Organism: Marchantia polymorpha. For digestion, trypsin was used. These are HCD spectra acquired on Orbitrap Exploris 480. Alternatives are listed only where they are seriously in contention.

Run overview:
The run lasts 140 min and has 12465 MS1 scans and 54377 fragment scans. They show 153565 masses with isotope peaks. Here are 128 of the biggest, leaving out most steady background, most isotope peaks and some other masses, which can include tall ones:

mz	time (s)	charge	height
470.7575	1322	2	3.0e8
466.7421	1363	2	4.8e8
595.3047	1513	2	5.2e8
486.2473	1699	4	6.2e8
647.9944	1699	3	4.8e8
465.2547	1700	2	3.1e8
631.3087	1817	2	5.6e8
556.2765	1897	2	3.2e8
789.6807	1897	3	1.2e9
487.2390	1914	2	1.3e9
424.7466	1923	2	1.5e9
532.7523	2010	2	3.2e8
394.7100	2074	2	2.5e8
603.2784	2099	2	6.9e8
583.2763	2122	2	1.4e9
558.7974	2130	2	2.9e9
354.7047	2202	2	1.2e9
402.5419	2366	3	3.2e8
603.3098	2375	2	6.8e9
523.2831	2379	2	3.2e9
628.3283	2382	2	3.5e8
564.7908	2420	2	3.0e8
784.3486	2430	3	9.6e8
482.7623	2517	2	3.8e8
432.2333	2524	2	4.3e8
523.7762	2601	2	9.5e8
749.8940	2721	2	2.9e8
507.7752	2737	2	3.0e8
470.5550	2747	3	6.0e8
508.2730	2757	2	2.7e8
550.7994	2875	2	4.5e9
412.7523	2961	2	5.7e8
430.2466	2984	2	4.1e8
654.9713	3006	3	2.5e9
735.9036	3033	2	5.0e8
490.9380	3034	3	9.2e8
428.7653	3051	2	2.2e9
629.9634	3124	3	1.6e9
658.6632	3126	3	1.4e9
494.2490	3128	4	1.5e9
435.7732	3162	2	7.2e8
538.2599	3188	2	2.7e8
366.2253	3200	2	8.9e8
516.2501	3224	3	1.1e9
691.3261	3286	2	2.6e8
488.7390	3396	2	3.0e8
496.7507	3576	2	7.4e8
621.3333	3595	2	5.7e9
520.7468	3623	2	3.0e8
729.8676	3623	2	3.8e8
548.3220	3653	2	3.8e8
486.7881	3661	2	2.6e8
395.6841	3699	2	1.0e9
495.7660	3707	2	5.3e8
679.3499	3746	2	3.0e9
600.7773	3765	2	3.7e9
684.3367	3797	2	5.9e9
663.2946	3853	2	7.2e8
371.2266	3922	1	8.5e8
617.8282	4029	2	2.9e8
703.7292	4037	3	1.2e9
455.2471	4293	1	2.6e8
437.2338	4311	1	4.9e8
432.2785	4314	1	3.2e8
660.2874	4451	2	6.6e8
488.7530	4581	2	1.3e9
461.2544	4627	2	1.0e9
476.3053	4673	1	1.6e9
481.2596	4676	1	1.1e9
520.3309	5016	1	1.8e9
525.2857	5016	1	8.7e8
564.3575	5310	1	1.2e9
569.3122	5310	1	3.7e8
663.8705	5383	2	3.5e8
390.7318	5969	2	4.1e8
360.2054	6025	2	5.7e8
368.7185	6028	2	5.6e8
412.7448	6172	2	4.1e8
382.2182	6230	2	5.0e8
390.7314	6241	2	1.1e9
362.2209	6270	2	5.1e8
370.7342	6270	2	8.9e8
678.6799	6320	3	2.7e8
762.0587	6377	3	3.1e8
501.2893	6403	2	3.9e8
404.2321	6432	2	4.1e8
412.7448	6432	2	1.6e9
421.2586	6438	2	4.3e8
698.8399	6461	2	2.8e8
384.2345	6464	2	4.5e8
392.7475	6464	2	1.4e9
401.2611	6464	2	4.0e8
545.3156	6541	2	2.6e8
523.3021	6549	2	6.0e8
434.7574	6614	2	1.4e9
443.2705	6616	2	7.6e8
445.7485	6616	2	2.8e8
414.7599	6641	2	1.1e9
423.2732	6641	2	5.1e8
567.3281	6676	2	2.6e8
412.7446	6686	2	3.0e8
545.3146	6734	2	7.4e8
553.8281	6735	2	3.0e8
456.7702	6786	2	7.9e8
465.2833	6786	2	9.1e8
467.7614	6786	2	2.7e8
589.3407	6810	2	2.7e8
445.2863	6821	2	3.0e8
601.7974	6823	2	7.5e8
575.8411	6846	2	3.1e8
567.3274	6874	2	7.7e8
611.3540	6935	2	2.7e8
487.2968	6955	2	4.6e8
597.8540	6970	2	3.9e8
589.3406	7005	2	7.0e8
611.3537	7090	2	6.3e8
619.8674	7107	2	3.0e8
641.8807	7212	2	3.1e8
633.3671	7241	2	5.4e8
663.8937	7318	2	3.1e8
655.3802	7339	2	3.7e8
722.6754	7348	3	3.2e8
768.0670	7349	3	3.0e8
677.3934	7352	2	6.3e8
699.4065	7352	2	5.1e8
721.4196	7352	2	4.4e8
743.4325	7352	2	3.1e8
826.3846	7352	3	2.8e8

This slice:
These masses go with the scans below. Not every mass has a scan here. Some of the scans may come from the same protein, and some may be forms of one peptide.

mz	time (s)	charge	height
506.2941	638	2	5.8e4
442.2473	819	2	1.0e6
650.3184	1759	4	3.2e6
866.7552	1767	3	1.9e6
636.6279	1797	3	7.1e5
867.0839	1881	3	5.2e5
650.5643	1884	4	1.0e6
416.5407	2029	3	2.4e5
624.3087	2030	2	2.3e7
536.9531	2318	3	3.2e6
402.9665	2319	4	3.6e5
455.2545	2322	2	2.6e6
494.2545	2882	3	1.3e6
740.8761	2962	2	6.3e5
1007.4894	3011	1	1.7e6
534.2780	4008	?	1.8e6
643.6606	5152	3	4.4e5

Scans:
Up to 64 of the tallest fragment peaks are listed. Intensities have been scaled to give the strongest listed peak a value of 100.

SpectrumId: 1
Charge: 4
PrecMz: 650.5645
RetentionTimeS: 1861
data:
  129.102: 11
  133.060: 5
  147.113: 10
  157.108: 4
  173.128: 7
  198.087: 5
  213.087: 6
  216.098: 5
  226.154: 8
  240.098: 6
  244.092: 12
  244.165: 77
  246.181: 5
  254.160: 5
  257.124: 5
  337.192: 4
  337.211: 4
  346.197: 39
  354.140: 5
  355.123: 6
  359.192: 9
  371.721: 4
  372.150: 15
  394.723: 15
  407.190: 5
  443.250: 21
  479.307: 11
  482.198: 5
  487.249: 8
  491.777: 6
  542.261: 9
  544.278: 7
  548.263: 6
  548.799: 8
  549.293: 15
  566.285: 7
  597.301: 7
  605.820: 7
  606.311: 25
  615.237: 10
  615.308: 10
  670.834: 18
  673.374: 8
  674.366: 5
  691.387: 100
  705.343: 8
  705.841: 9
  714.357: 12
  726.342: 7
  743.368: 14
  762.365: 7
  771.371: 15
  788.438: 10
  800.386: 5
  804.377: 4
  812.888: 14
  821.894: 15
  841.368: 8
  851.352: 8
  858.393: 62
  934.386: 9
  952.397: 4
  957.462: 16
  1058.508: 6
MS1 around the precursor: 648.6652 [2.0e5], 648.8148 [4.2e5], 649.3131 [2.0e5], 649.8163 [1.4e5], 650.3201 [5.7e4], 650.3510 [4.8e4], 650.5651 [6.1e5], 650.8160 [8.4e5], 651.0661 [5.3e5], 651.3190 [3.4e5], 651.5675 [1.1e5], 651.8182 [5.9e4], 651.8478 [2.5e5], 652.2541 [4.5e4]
Potential peptides:
  RPPKPDPPPNN(deam)ESNTVDQQQDPK	toss-up
  RPPKPDPPPN(deam)NESNTVDQQQDPK	toss-up
These differ only in where the modification sits.
From: RRM domain-containing protein (AXG93_412s1230, A0A176VMV3)
Assignments for the leading candidate:
  129.102 y1-H2O
  147.113 y1
  198.087 internal NT-H2O
  213.087 internal PD
  216.098 internal NT
  226.154 y2-H2O
  244.092 internal DQ
  244.165 y2
  254.160 b2
  257.124 internal QQ
  337.192 b6-H2O++
  346.197 b6++
  359.192 y3
  372.150 internal DQQ
  394.723 b7++
  407.190 internal PDPP
  443.250 b8++
  479.307 b4
  487.249 y4
  491.777 b9++
  548.263 b15+++
  548.799 b10++
  597.301 y5-H2O
  606.311 b11++
  615.308 y5
  670.834 b12++
  673.374 b6-H2O
  674.366 b6-NH3
  691.387 b6
  705.343 b13-H2O++
  705.841 b13-NH3++
  726.342 y6-NH3
  743.368 y6
  762.365 b14-H2O++
  771.371 b14++
  788.438 b7
  812.888 b15-H2O++
  821.894 b15++
  841.368 y7-NH3
  858.393 y7
  957.462 y8
  1058.508 y9

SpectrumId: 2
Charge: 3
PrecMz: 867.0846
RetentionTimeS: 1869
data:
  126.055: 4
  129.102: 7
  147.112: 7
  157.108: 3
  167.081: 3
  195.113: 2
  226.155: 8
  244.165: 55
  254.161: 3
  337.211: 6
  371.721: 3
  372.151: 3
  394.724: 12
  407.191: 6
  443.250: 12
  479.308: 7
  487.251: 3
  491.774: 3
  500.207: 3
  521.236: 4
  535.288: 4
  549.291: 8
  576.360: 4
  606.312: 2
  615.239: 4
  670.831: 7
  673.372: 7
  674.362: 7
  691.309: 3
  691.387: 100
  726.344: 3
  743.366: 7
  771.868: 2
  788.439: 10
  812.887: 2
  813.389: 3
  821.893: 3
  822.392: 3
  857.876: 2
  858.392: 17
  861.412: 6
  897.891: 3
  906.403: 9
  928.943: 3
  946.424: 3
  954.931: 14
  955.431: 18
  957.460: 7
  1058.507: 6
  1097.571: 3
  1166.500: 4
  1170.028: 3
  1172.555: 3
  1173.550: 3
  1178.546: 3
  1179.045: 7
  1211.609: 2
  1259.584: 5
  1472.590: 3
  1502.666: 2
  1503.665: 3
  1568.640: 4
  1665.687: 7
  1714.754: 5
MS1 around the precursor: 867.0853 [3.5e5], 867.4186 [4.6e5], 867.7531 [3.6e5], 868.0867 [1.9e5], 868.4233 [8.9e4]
Potential peptides:
  RPPKPDPPPN(deam)NESNTVDQQQDPK	near certain
From: RRM domain-containing protein (AXG93_412s1230, A0A176VMV3)
Assignments:
  129.102 y1-H2O
  147.112 y1
  195.113 internal PP
  226.155 y2-H2O
  244.165 y2
  254.161 b2
  372.151 internal DQQ
  394.724 b7++
  407.191 internal PDPP
  443.250 b8++
  479.308 b4
  487.251 y4
  491.774 b9++
  500.207 internal DQQQ
  521.236 internal PPPN(deam)N
  535.288 internal PPKPD
  549.291 b10++
  576.360 b5
  606.312 b11++
  670.831 b12++
  673.372 b6-H2O
  674.362 b6-NH3
  691.387 b6
  726.344 y6-NH3
  743.366 y6
  788.439 b7
  812.887 b15-H2O++
  813.389 b15-H2O++ isotope
  821.893 b15++
  822.392 b15++ isotope
  857.876 y15++
  858.392 y7
  861.412 p-NH3+++
  897.891 y16-NH3++
  906.403 y16++
  928.943 b17++
  946.424 y17-NH3++
  954.931 y17++
  955.431 y17++ isotope
  957.460 y8
  1058.507 y9
  1097.571 b10
  1170.028 b21-NH3++
  1172.555 y10
  1173.550 y21++
  1178.546 b21++
  1179.045 b21++ isotope
  1211.609 b11
  1259.584 y11
  1502.666 y13
  1503.665 y13 isotope
  1714.754 y15

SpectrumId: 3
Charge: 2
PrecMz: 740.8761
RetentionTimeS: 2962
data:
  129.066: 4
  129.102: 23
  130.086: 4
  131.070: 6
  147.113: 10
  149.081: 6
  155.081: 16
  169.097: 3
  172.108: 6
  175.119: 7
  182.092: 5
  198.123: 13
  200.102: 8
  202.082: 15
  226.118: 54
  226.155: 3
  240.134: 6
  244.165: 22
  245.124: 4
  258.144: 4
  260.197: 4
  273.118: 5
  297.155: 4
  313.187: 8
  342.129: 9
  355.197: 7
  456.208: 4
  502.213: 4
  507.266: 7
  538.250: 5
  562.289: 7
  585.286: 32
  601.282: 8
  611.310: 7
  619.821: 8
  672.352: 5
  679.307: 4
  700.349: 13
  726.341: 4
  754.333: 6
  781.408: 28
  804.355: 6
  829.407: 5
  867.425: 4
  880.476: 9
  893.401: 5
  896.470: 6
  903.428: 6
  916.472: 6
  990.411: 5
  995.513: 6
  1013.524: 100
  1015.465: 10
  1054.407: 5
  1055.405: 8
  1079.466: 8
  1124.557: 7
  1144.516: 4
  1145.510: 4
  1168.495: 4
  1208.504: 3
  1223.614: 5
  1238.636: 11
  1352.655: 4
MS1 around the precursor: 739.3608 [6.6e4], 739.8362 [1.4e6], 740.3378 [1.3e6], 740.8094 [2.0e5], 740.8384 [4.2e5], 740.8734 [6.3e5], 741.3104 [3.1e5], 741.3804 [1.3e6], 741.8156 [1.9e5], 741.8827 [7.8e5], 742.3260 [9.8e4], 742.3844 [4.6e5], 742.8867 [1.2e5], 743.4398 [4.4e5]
Potential peptides:
  KEEDVVPVPDEPK	near certain
From: RRM domain-containing protein (AXG93_412s1230, A0A176VMV3)
Assignments:
  129.102 y1-H2O
  130.086 y1-NH3
  147.113 y1
  226.155 y2-H2O
  240.134 b2-H2O
  244.165 y2
  258.144 b2
  342.129 internal PDE
  355.197 y3-H2O
  502.213 b4
  538.250 internal PVPDE
  585.286 y5
  601.282 b5
  672.352 a6
  700.349 b6
  781.408 y7
  880.476 y8
  896.470 b8
  1223.614 y11
  1352.655 y12

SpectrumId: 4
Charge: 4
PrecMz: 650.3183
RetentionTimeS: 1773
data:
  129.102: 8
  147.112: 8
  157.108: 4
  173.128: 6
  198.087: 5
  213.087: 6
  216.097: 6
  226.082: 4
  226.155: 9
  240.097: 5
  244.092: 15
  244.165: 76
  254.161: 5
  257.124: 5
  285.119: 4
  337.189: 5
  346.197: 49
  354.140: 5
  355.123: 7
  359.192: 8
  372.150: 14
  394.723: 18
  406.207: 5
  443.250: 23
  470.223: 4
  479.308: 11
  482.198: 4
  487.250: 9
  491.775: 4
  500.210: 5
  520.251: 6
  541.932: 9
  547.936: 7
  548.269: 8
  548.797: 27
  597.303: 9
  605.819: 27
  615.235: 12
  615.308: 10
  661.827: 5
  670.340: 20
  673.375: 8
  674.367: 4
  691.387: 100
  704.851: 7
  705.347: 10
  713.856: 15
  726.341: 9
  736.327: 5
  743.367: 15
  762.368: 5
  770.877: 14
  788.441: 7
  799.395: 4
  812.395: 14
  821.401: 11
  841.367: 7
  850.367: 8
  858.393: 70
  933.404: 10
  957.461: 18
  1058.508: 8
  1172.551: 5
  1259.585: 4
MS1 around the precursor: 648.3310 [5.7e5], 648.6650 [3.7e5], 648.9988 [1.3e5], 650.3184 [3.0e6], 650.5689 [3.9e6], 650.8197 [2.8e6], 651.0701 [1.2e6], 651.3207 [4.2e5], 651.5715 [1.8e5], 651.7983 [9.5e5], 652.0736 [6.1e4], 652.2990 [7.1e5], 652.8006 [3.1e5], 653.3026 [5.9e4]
Relative to scan 2, the neutral mass is about 0.99 Da lighter. The peaks in common include scan 2's y2, y4, y6, y7, y8, y9, y10 and y11. Shifted by that mass, divided by the ion's charge: that scan's b10++ to 548.797, b11++ to 605.819, b12++ to 670.340, b15++ to 821.401.
Potential peptides:
  RPPKPDPPPNNESNTVDQQQDPK	near certain
From: RRM domain-containing protein (AXG93_412s1230, A0A176VMV3)
Assignments:
  129.102 y1-H2O
  147.112 y1
  198.087 internal NT-H2O
  213.087 internal PD
  216.097 internal NT
  226.082 internal NE-H2O
  226.155 y2-H2O
  244.092 internal NE
  244.165 y2
  254.161 b2
  257.124 internal QQ
  337.189 b6-H2O++
  346.197 b6++
  359.192 y3
  372.150 internal DQQ
  394.723 b7++
  406.207 internal PPPN
  443.250 b8++
  470.223 y4-NH3
  479.308 b4
  487.250 y4
  491.775 b9++
  500.210 internal DQQQ
  520.251 internal PPPNN
  547.936 b15+++
  548.269 b15+++ isotope
  548.797 b10++
  597.303 y5-H2O
  605.819 b11++
  615.308 y5
  661.827 b12-NH3++
  670.340 b12++
  673.375 b6-H2O
  674.367 b6-NH3
  691.387 b6
  704.851 b13-H2O++
  705.347 b13-NH3++
  713.856 b13++
  726.341 y6-NH3
  743.367 y6
  762.368 b14-NH3++
  770.877 b14++
  788.441 b7
  812.395 b15-H2O++
  821.401 b15++
  841.367 y7-NH3
  858.393 y7
  957.461 y8
  1058.508 y9
  1172.551 y10
  1259.585 y11

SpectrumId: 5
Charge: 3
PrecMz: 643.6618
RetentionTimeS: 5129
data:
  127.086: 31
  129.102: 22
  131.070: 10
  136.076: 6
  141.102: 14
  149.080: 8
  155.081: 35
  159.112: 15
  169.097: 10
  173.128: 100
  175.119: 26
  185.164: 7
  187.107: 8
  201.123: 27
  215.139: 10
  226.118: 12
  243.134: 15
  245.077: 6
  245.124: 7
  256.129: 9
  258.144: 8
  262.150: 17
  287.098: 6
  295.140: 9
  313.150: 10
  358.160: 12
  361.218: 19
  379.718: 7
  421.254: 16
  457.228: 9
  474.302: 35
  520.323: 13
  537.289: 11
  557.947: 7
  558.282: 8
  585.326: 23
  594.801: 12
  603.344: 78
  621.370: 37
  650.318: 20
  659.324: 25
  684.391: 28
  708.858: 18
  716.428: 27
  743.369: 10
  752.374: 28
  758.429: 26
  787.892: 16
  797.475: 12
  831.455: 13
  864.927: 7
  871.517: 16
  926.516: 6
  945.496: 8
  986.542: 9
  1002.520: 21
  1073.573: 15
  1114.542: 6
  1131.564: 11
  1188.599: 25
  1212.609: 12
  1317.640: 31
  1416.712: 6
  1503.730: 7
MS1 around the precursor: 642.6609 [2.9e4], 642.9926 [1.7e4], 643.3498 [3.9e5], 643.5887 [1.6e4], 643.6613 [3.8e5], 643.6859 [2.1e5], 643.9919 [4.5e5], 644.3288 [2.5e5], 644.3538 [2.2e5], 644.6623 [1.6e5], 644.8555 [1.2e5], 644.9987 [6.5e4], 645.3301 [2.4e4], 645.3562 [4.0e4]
Potential peptides:
  SLGPASVEDSDLHTVFVR	near certain
From: RRM domain-containing protein (AXG93_412s1230, A0A176VMV3)
Assignments:
  127.086 internal GP-CO
  141.102 internal PA-CO
  155.081 internal GP
  159.112 internal SV-CO
  169.097 internal PA
  173.128 a2
  175.119 y1
  187.107 internal SV
  201.123 b2
  226.118 internal GPA
  245.077 internal ED
  256.129 internal PAS
  258.144 b3
  313.150 internal GPAS
  379.718 y6++
  421.254 y3
  520.323 y4
  537.289 y9++
  557.947 y15+++
  558.282 y15+++ isotope
  594.801 y10++
  621.370 y5
  650.318 y11-H2O++
  659.324 y11++
  708.858 y12++
  743.369 y13-H2O++
  752.374 y13++
  758.429 y6
  787.892 y14++
  864.927 y16++
  871.517 y7
  986.542 y8
  1073.573 y9
  1188.599 y10
  1317.640 y11
  1416.712 y12
  1503.730 y13
Likely also present: VKDELVLEGNDIELVSR, 3+, precursor 643.35. Ions: y2 262.150, y3 361.218, y4 474.302, b5 585.326, y5 603.344, b6 684.391, y6 716.428, b7 797.475, y7 831.455, b8 926.516, y8 945.496, y9 1002.520, y10 1131.564, b11 1212.609

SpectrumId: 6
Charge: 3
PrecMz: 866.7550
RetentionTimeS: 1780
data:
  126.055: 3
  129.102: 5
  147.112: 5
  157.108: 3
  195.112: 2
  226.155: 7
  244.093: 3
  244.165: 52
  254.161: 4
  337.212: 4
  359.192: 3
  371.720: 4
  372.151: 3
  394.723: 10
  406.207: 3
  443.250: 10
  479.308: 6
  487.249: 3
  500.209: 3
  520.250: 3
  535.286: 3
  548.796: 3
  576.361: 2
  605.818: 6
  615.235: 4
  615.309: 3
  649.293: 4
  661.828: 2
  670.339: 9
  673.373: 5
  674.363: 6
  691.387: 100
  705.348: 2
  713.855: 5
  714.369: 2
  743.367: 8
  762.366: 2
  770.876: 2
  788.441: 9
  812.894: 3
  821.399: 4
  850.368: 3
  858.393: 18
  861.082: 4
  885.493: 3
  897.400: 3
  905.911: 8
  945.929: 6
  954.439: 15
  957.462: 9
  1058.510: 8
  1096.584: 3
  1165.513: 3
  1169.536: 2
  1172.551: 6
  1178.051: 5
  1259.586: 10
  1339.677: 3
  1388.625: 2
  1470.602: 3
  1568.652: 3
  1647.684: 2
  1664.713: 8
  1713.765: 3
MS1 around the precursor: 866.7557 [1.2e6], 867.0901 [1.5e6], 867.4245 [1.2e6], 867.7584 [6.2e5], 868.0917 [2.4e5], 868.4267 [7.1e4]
The same neutral mass as scan 4, in a different charge state and at about the same time. Shared peaks include scan 4's y4, y5, y6, y7, y8, y9, y10 and y11.
Potential peptides:
  RPPKPDPPPNNESNTVDQQQDPK	near certain
From: RRM domain-containing protein (AXG93_412s1230, A0A176VMV3)
Assignments:
  129.102 y1-H2O
  147.112 y1
  195.112 internal PP
  226.155 y2-H2O
  244.093 internal NE
  244.165 y2
  254.161 b2
  359.192 y3
  372.151 internal DQQ
  394.723 b7++
  406.207 internal PPPN
  443.250 b8++
  479.308 b4
  487.249 y4
  500.209 internal DQQQ
  520.250 internal PPPNN
  535.286 internal PPKPD
  548.796 b10++
  576.361 b5
  605.818 b11++
  615.309 y5
  649.293 internal PPPNNE
  661.828 b12-NH3++
  670.339 b12++
  673.373 b6-H2O
  674.363 b6-NH3
  691.387 b6
  705.348 b13-NH3++
  713.855 b13++
  743.367 y6
  762.366 b14-NH3++
  770.876 b14++
  788.441 b7
  812.894 b15-NH3++
  821.399 b15++
  858.393 y7
  861.082 p-NH3+++
  885.493 b8
  897.400 y16-NH3++
  905.911 y16++
  945.929 y17-NH3++
  954.439 y17++
  957.462 y8
  1058.510 y9
  1096.584 b10
  1169.536 b21-NH3++
  1172.551 y10
  1178.051 b21++
  1259.586 y11
  1339.677 b12
  1388.625 y12
  1713.765 y15

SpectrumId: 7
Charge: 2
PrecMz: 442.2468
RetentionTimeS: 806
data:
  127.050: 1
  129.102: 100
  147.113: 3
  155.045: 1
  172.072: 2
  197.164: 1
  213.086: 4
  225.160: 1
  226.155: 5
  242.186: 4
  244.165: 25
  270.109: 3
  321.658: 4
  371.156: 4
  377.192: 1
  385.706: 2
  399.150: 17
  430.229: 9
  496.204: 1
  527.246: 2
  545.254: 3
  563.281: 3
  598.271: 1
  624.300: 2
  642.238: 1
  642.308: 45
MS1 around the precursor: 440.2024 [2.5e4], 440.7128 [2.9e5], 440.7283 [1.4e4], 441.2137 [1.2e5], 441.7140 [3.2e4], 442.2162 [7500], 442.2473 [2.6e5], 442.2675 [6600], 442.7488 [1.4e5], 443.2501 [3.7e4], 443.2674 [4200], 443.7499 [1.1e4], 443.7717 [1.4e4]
Potential peptides:
  IKPDGEPK	near certain
From: RRM domain-containing protein (AXG93_412s1230, A0A176VMV3)
Assignments:
  129.102 y1-H2O
  147.113 y1
  213.086 internal PD
  225.160 b2-NH3
  226.155 y2-H2O
  242.186 b2
  244.165 y2
  270.109 internal PDG
  321.658 y6++
  377.192 y7-NH3++
  385.706 y7++
  399.150 internal PDGE
  430.229 y4
  496.204 internal PDGEP
  527.246 y5-H2O
  545.254 y5
  624.300 y6-H2O
  642.308 y6

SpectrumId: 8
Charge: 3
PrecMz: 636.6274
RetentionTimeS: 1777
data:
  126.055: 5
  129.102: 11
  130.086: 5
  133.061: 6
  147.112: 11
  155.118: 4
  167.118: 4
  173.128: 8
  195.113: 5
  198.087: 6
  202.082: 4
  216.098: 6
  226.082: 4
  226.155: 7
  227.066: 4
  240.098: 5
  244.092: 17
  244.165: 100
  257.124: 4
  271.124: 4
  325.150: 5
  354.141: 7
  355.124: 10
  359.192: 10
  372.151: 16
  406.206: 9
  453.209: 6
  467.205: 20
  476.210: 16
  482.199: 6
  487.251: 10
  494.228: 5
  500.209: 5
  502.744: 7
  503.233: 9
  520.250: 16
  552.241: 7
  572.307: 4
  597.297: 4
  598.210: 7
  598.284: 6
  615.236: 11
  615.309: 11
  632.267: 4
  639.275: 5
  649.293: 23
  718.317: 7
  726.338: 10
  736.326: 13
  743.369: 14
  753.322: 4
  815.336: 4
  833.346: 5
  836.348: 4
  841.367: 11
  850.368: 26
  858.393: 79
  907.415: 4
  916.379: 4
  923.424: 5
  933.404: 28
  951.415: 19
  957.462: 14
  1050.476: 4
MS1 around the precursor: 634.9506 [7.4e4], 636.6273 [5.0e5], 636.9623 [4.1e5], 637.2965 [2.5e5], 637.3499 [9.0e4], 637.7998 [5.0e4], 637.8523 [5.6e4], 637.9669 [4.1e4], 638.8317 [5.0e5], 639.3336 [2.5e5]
Relative to scan 6, the neutral mass is about 690.38 Da lighter. Shared peaks include that scan's y1, y2, y3, y4, y5, y6, y7 and y8. Moved by the same mass: scan 6's b8 to 195.113 (b2 here), b10 to 406.206 (b4 here), b12 to 649.293 (b6 here).
Potential peptides:
  PPPNNESNTVDQQQDPK	near certain
From: RRM domain-containing protein (AXG93_412s1230, A0A176VMV3)
Assignments:
  129.102 y1-H2O
  130.086 y1-NH3
  147.112 y1
  167.118 a2
  195.113 b2
  198.087 internal NT-H2O
  202.082 internal SN
  216.098 internal NT
  226.082 internal NE-H2O
  226.155 y2-H2O
  244.092 internal NE
  244.165 y2
  257.124 internal QQ
  359.192 y3
  372.151 internal DQQ
  406.206 b4
  487.251 y4
  500.209 internal DQQQ
  520.250 b5
  552.241 internal PPNNE
  597.297 y5-H2O
  598.284 y5-NH3
  615.309 y5
  632.267 b6-NH3
  639.275 internal PPNNES
  649.293 b6
  718.317 b7-H2O
  726.338 y6-NH3
  736.326 b7
  743.369 y6
  833.346 b8-NH3
  841.367 y7-NH3
  850.368 b8
  858.393 y7
  923.424 a9
  933.404 b9-H2O
  951.415 b9
  957.462 y8
  1050.476 b10

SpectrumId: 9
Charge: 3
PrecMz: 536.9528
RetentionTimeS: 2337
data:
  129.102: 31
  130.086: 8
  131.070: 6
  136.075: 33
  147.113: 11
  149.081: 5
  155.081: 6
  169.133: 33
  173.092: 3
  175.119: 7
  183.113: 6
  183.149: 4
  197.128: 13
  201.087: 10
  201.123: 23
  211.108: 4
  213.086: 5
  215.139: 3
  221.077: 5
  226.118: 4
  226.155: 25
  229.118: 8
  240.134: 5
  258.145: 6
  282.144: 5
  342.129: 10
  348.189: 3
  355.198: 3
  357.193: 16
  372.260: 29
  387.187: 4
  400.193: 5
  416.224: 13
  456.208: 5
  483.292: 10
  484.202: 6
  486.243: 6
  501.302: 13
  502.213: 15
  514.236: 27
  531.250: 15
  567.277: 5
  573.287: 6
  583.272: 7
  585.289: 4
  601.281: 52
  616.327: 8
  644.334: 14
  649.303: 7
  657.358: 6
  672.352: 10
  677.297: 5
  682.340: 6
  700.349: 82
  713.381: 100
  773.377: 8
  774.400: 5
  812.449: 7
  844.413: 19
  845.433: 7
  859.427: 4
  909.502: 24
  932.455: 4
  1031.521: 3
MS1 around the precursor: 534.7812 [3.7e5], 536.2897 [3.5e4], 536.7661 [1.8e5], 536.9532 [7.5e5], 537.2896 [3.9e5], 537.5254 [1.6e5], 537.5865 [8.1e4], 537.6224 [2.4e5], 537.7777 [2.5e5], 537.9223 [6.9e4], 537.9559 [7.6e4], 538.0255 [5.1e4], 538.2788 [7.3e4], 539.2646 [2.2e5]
Against scan 3, this peptide measures about 128.10 Da heavier. Recurring here: that scan's b2, b4, b5, b6 and y1. Moved by the same mass: that scan's y2 to 372.260 (y3 here), y5 to 713.381 (y6 here), y7 to 909.502 (y8 here).
Potential peptides:
  KEEDVVPVPDEPKK	near certain
From: RRM domain-containing protein (AXG93_412s1230, A0A176VMV3)
Assignments:
  129.102 y1-H2O
  130.086 y1-NH3
  147.113 y1
  169.133 internal VP-CO
  197.128 internal VP
  213.086 internal PD
  226.155 internal PK
  240.134 b2-H2O
  258.145 b2
  342.129 internal PDE
  348.189 y6-H2O++
  355.198 internal EPK
  357.193 y6++
  372.260 y3
  387.187 b3
  483.292 y4-H2O
  484.202 b4-H2O
  501.302 y4
  502.213 b4
  567.277 internal PDEPK
  573.287 a5
  583.272 b5-H2O
  601.281 b5
  616.327 y5
  672.352 a6
  682.340 b6-H2O
  700.349 b6
  713.381 y6
  812.449 y7
  909.502 y8

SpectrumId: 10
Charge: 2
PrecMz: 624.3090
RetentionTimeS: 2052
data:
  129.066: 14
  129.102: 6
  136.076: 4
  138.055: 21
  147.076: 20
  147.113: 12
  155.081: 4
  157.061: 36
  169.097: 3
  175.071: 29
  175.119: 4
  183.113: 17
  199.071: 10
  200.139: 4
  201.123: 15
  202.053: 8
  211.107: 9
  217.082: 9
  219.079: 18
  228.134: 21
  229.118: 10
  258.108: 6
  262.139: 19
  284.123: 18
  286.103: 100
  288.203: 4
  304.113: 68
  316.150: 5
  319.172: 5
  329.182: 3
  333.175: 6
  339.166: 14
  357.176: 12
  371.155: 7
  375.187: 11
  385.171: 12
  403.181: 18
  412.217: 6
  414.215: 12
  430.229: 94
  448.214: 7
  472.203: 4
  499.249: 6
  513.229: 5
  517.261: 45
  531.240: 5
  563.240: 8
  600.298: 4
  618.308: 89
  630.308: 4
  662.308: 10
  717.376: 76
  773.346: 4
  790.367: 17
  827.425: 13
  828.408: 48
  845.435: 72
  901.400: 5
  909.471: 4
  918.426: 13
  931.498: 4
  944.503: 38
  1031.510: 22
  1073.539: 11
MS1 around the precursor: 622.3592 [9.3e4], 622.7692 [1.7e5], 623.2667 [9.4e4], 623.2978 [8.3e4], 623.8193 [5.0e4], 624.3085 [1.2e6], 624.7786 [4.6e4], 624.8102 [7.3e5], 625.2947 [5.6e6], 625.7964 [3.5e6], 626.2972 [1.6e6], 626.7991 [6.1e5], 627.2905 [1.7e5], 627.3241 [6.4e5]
Potential peptides:
  SSEVQVTSPADK	near certain
From: RRM domain-containing protein (AXG93_412s1230, A0A176VMV3)
Assignments:
  129.102 y1-H2O
  147.076 a2
  147.113 y1
  157.061 b2-H2O
  169.097 internal PA
  175.071 b2
  183.113 internal VT-H2O
  199.071 internal SE-H2O
  200.139 internal VQ-CO
  201.123 internal VT
  211.107 internal EV-H2O
  217.082 internal SE
  228.134 internal VQ
  229.118 internal EV
  262.139 y2
  284.123 internal PAD
  286.103 b3-H2O
  304.113 b3
  316.150 y3-NH3
  329.182 internal QVT
  333.175 y3
  339.166 internal EVQ-H2O
  357.176 internal EVQ
  371.155 internal SPAD
  375.187 a4
  385.171 b4-H2O
  403.181 b4
  412.217 y4-H2O
  414.215 y8-H2O++
  430.229 y4
  499.249 y5-H2O
  513.229 b5-H2O
  517.261 y5
  531.240 b5
  600.298 y6-H2O
  618.308 y6
  630.308 b6
  717.376 y7
  827.425 y8-H2O
  828.408 y8-NH3
  845.435 y8
  944.503 y9
  1073.539 y10
Likely also present: AM(ox)LQQVDEGSR, 2+, precursor 625.29. Ions: y1 175.119, b2 219.079, y3 319.172, y4 448.214, y5 563.240, y6 662.308, y7 790.367, y8 918.426, y9 1031.510

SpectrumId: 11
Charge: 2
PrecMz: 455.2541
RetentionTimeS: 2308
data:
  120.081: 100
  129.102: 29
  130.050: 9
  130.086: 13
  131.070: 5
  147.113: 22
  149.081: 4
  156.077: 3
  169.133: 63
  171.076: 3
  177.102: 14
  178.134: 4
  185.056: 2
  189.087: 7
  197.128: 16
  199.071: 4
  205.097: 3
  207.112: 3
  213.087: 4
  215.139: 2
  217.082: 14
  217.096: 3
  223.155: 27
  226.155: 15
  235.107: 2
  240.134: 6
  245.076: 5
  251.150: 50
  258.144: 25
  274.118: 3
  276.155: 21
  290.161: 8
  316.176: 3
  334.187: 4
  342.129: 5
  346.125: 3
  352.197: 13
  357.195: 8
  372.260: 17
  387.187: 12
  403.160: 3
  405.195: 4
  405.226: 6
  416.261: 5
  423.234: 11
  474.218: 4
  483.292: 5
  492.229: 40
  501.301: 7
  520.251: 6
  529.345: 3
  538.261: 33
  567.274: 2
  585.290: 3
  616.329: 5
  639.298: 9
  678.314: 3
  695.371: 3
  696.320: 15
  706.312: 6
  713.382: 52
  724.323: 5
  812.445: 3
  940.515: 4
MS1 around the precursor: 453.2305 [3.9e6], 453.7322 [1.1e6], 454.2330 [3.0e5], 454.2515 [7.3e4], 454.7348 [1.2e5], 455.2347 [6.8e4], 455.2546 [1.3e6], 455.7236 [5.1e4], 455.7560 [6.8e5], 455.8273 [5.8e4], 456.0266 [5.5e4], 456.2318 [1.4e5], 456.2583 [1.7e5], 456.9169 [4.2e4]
Compared with scan 9, this peptide measures about 699.34 Da lighter. Shared peaks include scan 9's y1, y3, y4, y5, y6, y6++ and y7.
Potential peptides:
  PVPDEPKK	near certain
From: RRM domain-containing protein (AXG93_412s1230, A0A176VMV3)
Assignments:
  129.102 y1-H2O
  130.086 y1-NH3
  147.113 y1
  169.133 a2
  197.128 b2
  342.129 internal PDE
  357.195 y6++
  372.260 y3
  483.292 y4-H2O
  501.301 y4
  567.274 internal PDEPK
  616.329 y5
  695.371 y6-H2O
  713.382 y6
  812.445 y7

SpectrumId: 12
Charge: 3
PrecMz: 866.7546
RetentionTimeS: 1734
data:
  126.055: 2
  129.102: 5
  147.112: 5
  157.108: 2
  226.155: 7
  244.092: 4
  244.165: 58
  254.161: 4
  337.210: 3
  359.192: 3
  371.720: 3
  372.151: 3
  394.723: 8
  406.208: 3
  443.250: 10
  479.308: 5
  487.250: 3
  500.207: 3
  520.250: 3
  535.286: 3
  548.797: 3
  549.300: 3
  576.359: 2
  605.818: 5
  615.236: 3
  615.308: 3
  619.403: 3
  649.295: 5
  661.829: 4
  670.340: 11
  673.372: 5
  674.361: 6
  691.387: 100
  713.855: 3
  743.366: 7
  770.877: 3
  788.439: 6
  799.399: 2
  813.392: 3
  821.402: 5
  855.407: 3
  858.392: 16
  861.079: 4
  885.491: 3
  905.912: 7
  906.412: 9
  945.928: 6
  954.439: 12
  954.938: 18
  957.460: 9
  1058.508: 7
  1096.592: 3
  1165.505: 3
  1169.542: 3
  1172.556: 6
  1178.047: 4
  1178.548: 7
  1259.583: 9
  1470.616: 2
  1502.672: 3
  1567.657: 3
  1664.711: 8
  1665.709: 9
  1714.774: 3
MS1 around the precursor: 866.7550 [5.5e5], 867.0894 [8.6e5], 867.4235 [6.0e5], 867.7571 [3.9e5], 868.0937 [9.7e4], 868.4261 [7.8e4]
The same precursor as scan 6. Shared peaks include scan 6's y6, y7, y8, y9, y10, y11, y16++ and y17++.
Potential peptides:
  RPPKPDPPPNNESNTVDQQQDPK	near certain
From: RRM domain-containing protein (AXG93_412s1230, A0A176VMV3)
Assignments:
  129.102 y1-H2O
  147.112 y1
  226.155 y2-H2O
  244.092 internal NE
  244.165 y2
  254.161 b2
  359.192 y3
  372.151 internal DQQ
  394.723 b7++
  406.208 internal PPPN
  443.250 b8++
  479.308 b4
  487.250 y4
  500.207 internal DQQQ
  520.250 internal PPPNN
  535.286 internal PPKPD
  548.797 b10++
  549.300 b10++ isotope
  576.359 b5
  605.818 b11++
  615.308 y5
  649.295 internal PPPNNE
  661.829 b12-NH3++
  670.340 b12++
  673.372 b6-H2O
  674.361 b6-NH3
  691.387 b6
  713.855 b13++
  743.366 y6
  770.877 b14++
  788.439 b7
  821.402 b15++
  858.392 y7
  861.079 p-NH3+++
  885.491 b8
  905.912 y16++
  906.412 y16++ isotope
  945.928 y17-NH3++
  954.439 y17++
  954.938 y17++ isotope
  957.460 y8
  1058.508 y9
  1096.592 b10
  1169.542 b21-NH3++
  1172.556 y10
  1178.047 b21++
  1178.548 b21++ isotope
  1259.583 y11
  1502.672 y13

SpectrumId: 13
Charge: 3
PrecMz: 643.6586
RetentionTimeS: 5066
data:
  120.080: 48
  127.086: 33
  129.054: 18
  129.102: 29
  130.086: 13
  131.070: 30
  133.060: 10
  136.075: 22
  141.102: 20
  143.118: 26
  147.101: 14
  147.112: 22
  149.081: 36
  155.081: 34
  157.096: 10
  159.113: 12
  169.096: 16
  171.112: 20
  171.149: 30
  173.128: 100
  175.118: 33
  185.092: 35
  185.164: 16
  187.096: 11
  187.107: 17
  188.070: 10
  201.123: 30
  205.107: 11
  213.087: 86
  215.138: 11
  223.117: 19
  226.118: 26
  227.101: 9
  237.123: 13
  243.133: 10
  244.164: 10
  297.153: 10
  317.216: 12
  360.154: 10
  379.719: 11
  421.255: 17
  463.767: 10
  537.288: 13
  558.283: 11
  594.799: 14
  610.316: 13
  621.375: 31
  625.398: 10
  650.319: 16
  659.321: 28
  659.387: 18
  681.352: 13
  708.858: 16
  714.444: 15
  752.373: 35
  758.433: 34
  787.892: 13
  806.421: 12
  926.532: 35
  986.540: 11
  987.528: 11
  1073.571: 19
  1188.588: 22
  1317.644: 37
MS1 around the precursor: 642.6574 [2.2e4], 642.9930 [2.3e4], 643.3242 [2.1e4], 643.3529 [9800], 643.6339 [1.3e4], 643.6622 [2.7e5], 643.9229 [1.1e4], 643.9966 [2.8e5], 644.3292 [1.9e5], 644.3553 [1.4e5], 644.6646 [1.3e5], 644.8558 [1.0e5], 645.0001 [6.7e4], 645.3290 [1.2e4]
Same precursor as scan 5. Shared peaks include that scan's y9++, y10, y10++, y11, y11++, y12++, y13++ and y14++.
Potential peptides:
  SLGPASVEDSDLHTVFVR	near certain
From: RRM domain-containing protein (AXG93_412s1230, A0A176VMV3)
Assignments:
  120.080 Imm-F
  173.128 a2
  175.118 y1
  201.123 b2
  226.118 internal GPA
  379.719 y6++
  421.255 y3
  537.288 y9++
  594.799 y10++
  621.375 y5
  650.319 y11-H2O++
  659.321 y11++
  708.858 y12++
  752.373 y13++
  758.433 y6
  787.892 y14++
  986.540 y8
  1073.571 y9
  1188.588 y10
  1317.644 y11

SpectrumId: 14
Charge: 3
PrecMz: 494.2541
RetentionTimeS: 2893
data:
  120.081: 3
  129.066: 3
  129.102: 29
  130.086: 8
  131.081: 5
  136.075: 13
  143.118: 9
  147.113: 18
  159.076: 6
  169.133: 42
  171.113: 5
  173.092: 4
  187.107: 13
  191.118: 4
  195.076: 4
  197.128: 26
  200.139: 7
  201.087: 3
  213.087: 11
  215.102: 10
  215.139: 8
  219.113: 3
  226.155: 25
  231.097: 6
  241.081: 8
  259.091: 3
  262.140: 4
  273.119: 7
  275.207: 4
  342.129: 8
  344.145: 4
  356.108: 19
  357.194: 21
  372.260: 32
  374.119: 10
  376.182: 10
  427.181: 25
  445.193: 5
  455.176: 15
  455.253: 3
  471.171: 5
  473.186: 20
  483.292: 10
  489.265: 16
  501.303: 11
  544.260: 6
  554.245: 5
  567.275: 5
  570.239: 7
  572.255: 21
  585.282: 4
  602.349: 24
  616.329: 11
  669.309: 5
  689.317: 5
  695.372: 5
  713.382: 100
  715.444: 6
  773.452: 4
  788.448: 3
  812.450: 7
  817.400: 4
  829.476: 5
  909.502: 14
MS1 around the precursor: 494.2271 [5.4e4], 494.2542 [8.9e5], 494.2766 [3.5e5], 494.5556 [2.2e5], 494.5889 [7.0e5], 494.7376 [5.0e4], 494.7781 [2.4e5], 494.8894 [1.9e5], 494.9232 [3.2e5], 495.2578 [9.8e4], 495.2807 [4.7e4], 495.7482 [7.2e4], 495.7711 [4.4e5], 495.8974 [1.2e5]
Against scan 9, this peptide measures about 128.10 Da lighter. Recurring here: scan 9's y1, y3, y4, y5, y6, y6++, y7 and y8. Shifted by that mass: that scan's b3 to 259.091 (b2 here), b4 to 374.119 (b3 here), b5 to 473.186 (b4 here), b6 to 572.255 (b5 here).
Potential peptides:
  EEDVVPVPDEPKK	near certain
From: RRM domain-containing protein (AXG93_412s1230, A0A176VMV3)
Assignments:
  129.102 y1-H2O
  130.086 y1-NH3
  147.113 y1
  169.133 internal VP-CO
  187.107 internal DV-CO
  197.128 internal VP
  213.087 internal PD
  215.102 internal DV
  226.155 internal PK
  231.097 a2
  241.081 b2-H2O
  259.091 b2
  275.207 y2
  342.129 internal PDE
  344.145 internal EDV
  356.108 b3-H2O
  357.194 y6++
  372.260 y3
  374.119 b3
  445.193 a4
  455.176 b4-H2O
  455.253 y8++
  473.186 b4
  483.292 y4-H2O
  501.303 y4
  544.260 a5
  554.245 b5-H2O
  567.275 internal PDEPK
  572.255 b5
  616.329 y5
  669.309 b6
  695.372 y6-H2O
  713.382 y6
  812.450 y7
  909.502 y8
Likely also present: ASNILLNDK, 2+, precursor 494.28. Ions: b2 159.076, y2 262.140, b3 273.119, y3 376.182, y4 489.265, y5 602.349, y7 829.476

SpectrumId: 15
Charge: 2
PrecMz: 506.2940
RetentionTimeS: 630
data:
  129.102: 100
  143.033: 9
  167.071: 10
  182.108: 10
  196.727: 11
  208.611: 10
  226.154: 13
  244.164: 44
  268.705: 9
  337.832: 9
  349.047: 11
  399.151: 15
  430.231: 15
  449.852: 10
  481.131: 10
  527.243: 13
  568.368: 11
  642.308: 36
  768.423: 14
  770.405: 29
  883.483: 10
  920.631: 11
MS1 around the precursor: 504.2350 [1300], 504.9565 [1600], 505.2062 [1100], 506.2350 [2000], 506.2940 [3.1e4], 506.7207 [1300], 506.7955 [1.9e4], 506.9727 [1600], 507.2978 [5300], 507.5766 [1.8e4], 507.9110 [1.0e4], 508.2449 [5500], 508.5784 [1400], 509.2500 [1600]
Relative to scan 7, the neutral mass is about 128.09 Da heavier. Shared peaks include scan 7's y2, y4 and y6.
Potential peptides:
  KIKPDGEPK	near certain
From: RRM domain-containing protein (AXG93_412s1230, A0A176VMV3)
Assignments:
  129.102 y1-H2O
  226.154 y2-H2O
  244.164 y2
  399.151 internal PDGE
  430.231 y4
  527.243 y5-H2O
  642.308 y6
  768.423 b7
  770.405 y7
  883.483 y8

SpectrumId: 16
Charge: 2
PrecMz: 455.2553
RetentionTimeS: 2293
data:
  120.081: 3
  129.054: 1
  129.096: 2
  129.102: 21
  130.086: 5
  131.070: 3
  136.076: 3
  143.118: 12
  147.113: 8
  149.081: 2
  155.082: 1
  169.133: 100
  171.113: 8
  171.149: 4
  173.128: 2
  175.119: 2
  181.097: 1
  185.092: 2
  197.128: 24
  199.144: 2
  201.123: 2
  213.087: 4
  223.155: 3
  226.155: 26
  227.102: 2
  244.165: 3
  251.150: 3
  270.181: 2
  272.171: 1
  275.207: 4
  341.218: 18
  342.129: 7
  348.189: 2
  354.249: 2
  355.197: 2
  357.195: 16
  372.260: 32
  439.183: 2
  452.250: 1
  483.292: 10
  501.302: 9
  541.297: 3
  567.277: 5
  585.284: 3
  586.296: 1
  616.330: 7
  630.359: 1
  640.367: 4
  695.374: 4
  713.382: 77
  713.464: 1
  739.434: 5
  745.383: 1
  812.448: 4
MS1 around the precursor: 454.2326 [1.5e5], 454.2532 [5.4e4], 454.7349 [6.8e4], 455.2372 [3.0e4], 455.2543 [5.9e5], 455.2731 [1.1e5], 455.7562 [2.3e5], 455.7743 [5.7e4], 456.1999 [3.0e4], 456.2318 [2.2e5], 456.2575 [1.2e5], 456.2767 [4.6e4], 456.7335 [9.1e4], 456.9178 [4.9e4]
The same precursor as scan 11 and at about the same time. The peaks in common include that scan's b2, y1, y3, y4, y5, y6, y6++ and y7.
Potential peptides:
  PVPDEPKK	near certain
From: RRM domain-containing protein (AXG93_412s1230, A0A176VMV3)
Assignments:
  129.102 y1-H2O
  130.086 y1-NH3
  147.113 y1
  169.133 a2
  185.092 internal PD-CO
  197.128 b2
  213.087 internal PD
  226.155 internal PK
  227.102 internal EP
  275.207 y2
  342.129 internal PDE
  348.189 y6-H2O++
  354.249 y3-H2O
  355.197 internal EPK
  357.195 y6++
  372.260 y3
  439.183 internal PDEP
  483.292 y4-H2O
  501.302 y4
  567.277 internal PDEPK
  616.330 y5
  695.374 y6-H2O
  713.382 y6
  745.383 b7-H2O
  812.448 y7

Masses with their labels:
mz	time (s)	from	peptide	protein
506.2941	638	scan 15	KIKPDGEPK	RRM domain-containing protein (A0A176VMV3)
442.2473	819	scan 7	IKPDGEPK	RRM domain-containing protein (A0A176VMV3)
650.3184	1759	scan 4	RPPKPDPPPNNESNTVDQQQDPK	RRM domain-containing protein (A0A176VMV3)
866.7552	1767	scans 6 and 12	RPPKPDPPPNNESNTVDQQQDPK	RRM domain-containing protein (A0A176VMV3)
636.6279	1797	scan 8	PPPNNESNTVDQQQDPK	RRM domain-containing protein (A0A176VMV3)
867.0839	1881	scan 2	RPPKPDPPPN(deam)NESNTVDQQQDPK	RRM domain-containing protein (A0A176VMV3)
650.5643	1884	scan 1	RPPKPDPPPNN(deam)ESNTVDQQQDPK (site uncertain)	RRM domain-containing protein (A0A176VMV3)
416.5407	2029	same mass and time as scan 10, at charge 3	SSEVQVTSPADK	RRM domain-containing protein (A0A176VMV3)
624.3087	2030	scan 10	SSEVQVTSPADK	RRM domain-containing protein (A0A176VMV3)
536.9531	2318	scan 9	KEEDVVPVPDEPKK	RRM domain-containing protein (A0A176VMV3)
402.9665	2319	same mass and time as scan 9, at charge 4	KEEDVVPVPDEPKK	RRM domain-containing protein (A0A176VMV3)
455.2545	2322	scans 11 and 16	PVPDEPKK	RRM domain-containing protein (A0A176VMV3)
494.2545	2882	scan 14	EEDVVPVPDEPKK	RRM domain-containing protein (A0A176VMV3)
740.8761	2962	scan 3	KEEDVVPVPDEPK	RRM domain-containing protein (A0A176VMV3)
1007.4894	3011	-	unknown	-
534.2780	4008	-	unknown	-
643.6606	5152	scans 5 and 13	SLGPASVEDSDLHTVFVR	RRM domain-containing protein (A0A176VMV3)

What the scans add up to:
- Scans 1, 2, 3, 4, 5, 6, 7, 8, 9, 10, 11, 12, 13, 14, 15 and 16: 10 peptides of RRM domain-containing protein (AXG93_412s1230, A0A176VMV3). These scans cover residues 107-124, 205-227, 240-251, 261-269 and 279-292 of its 1242 residues.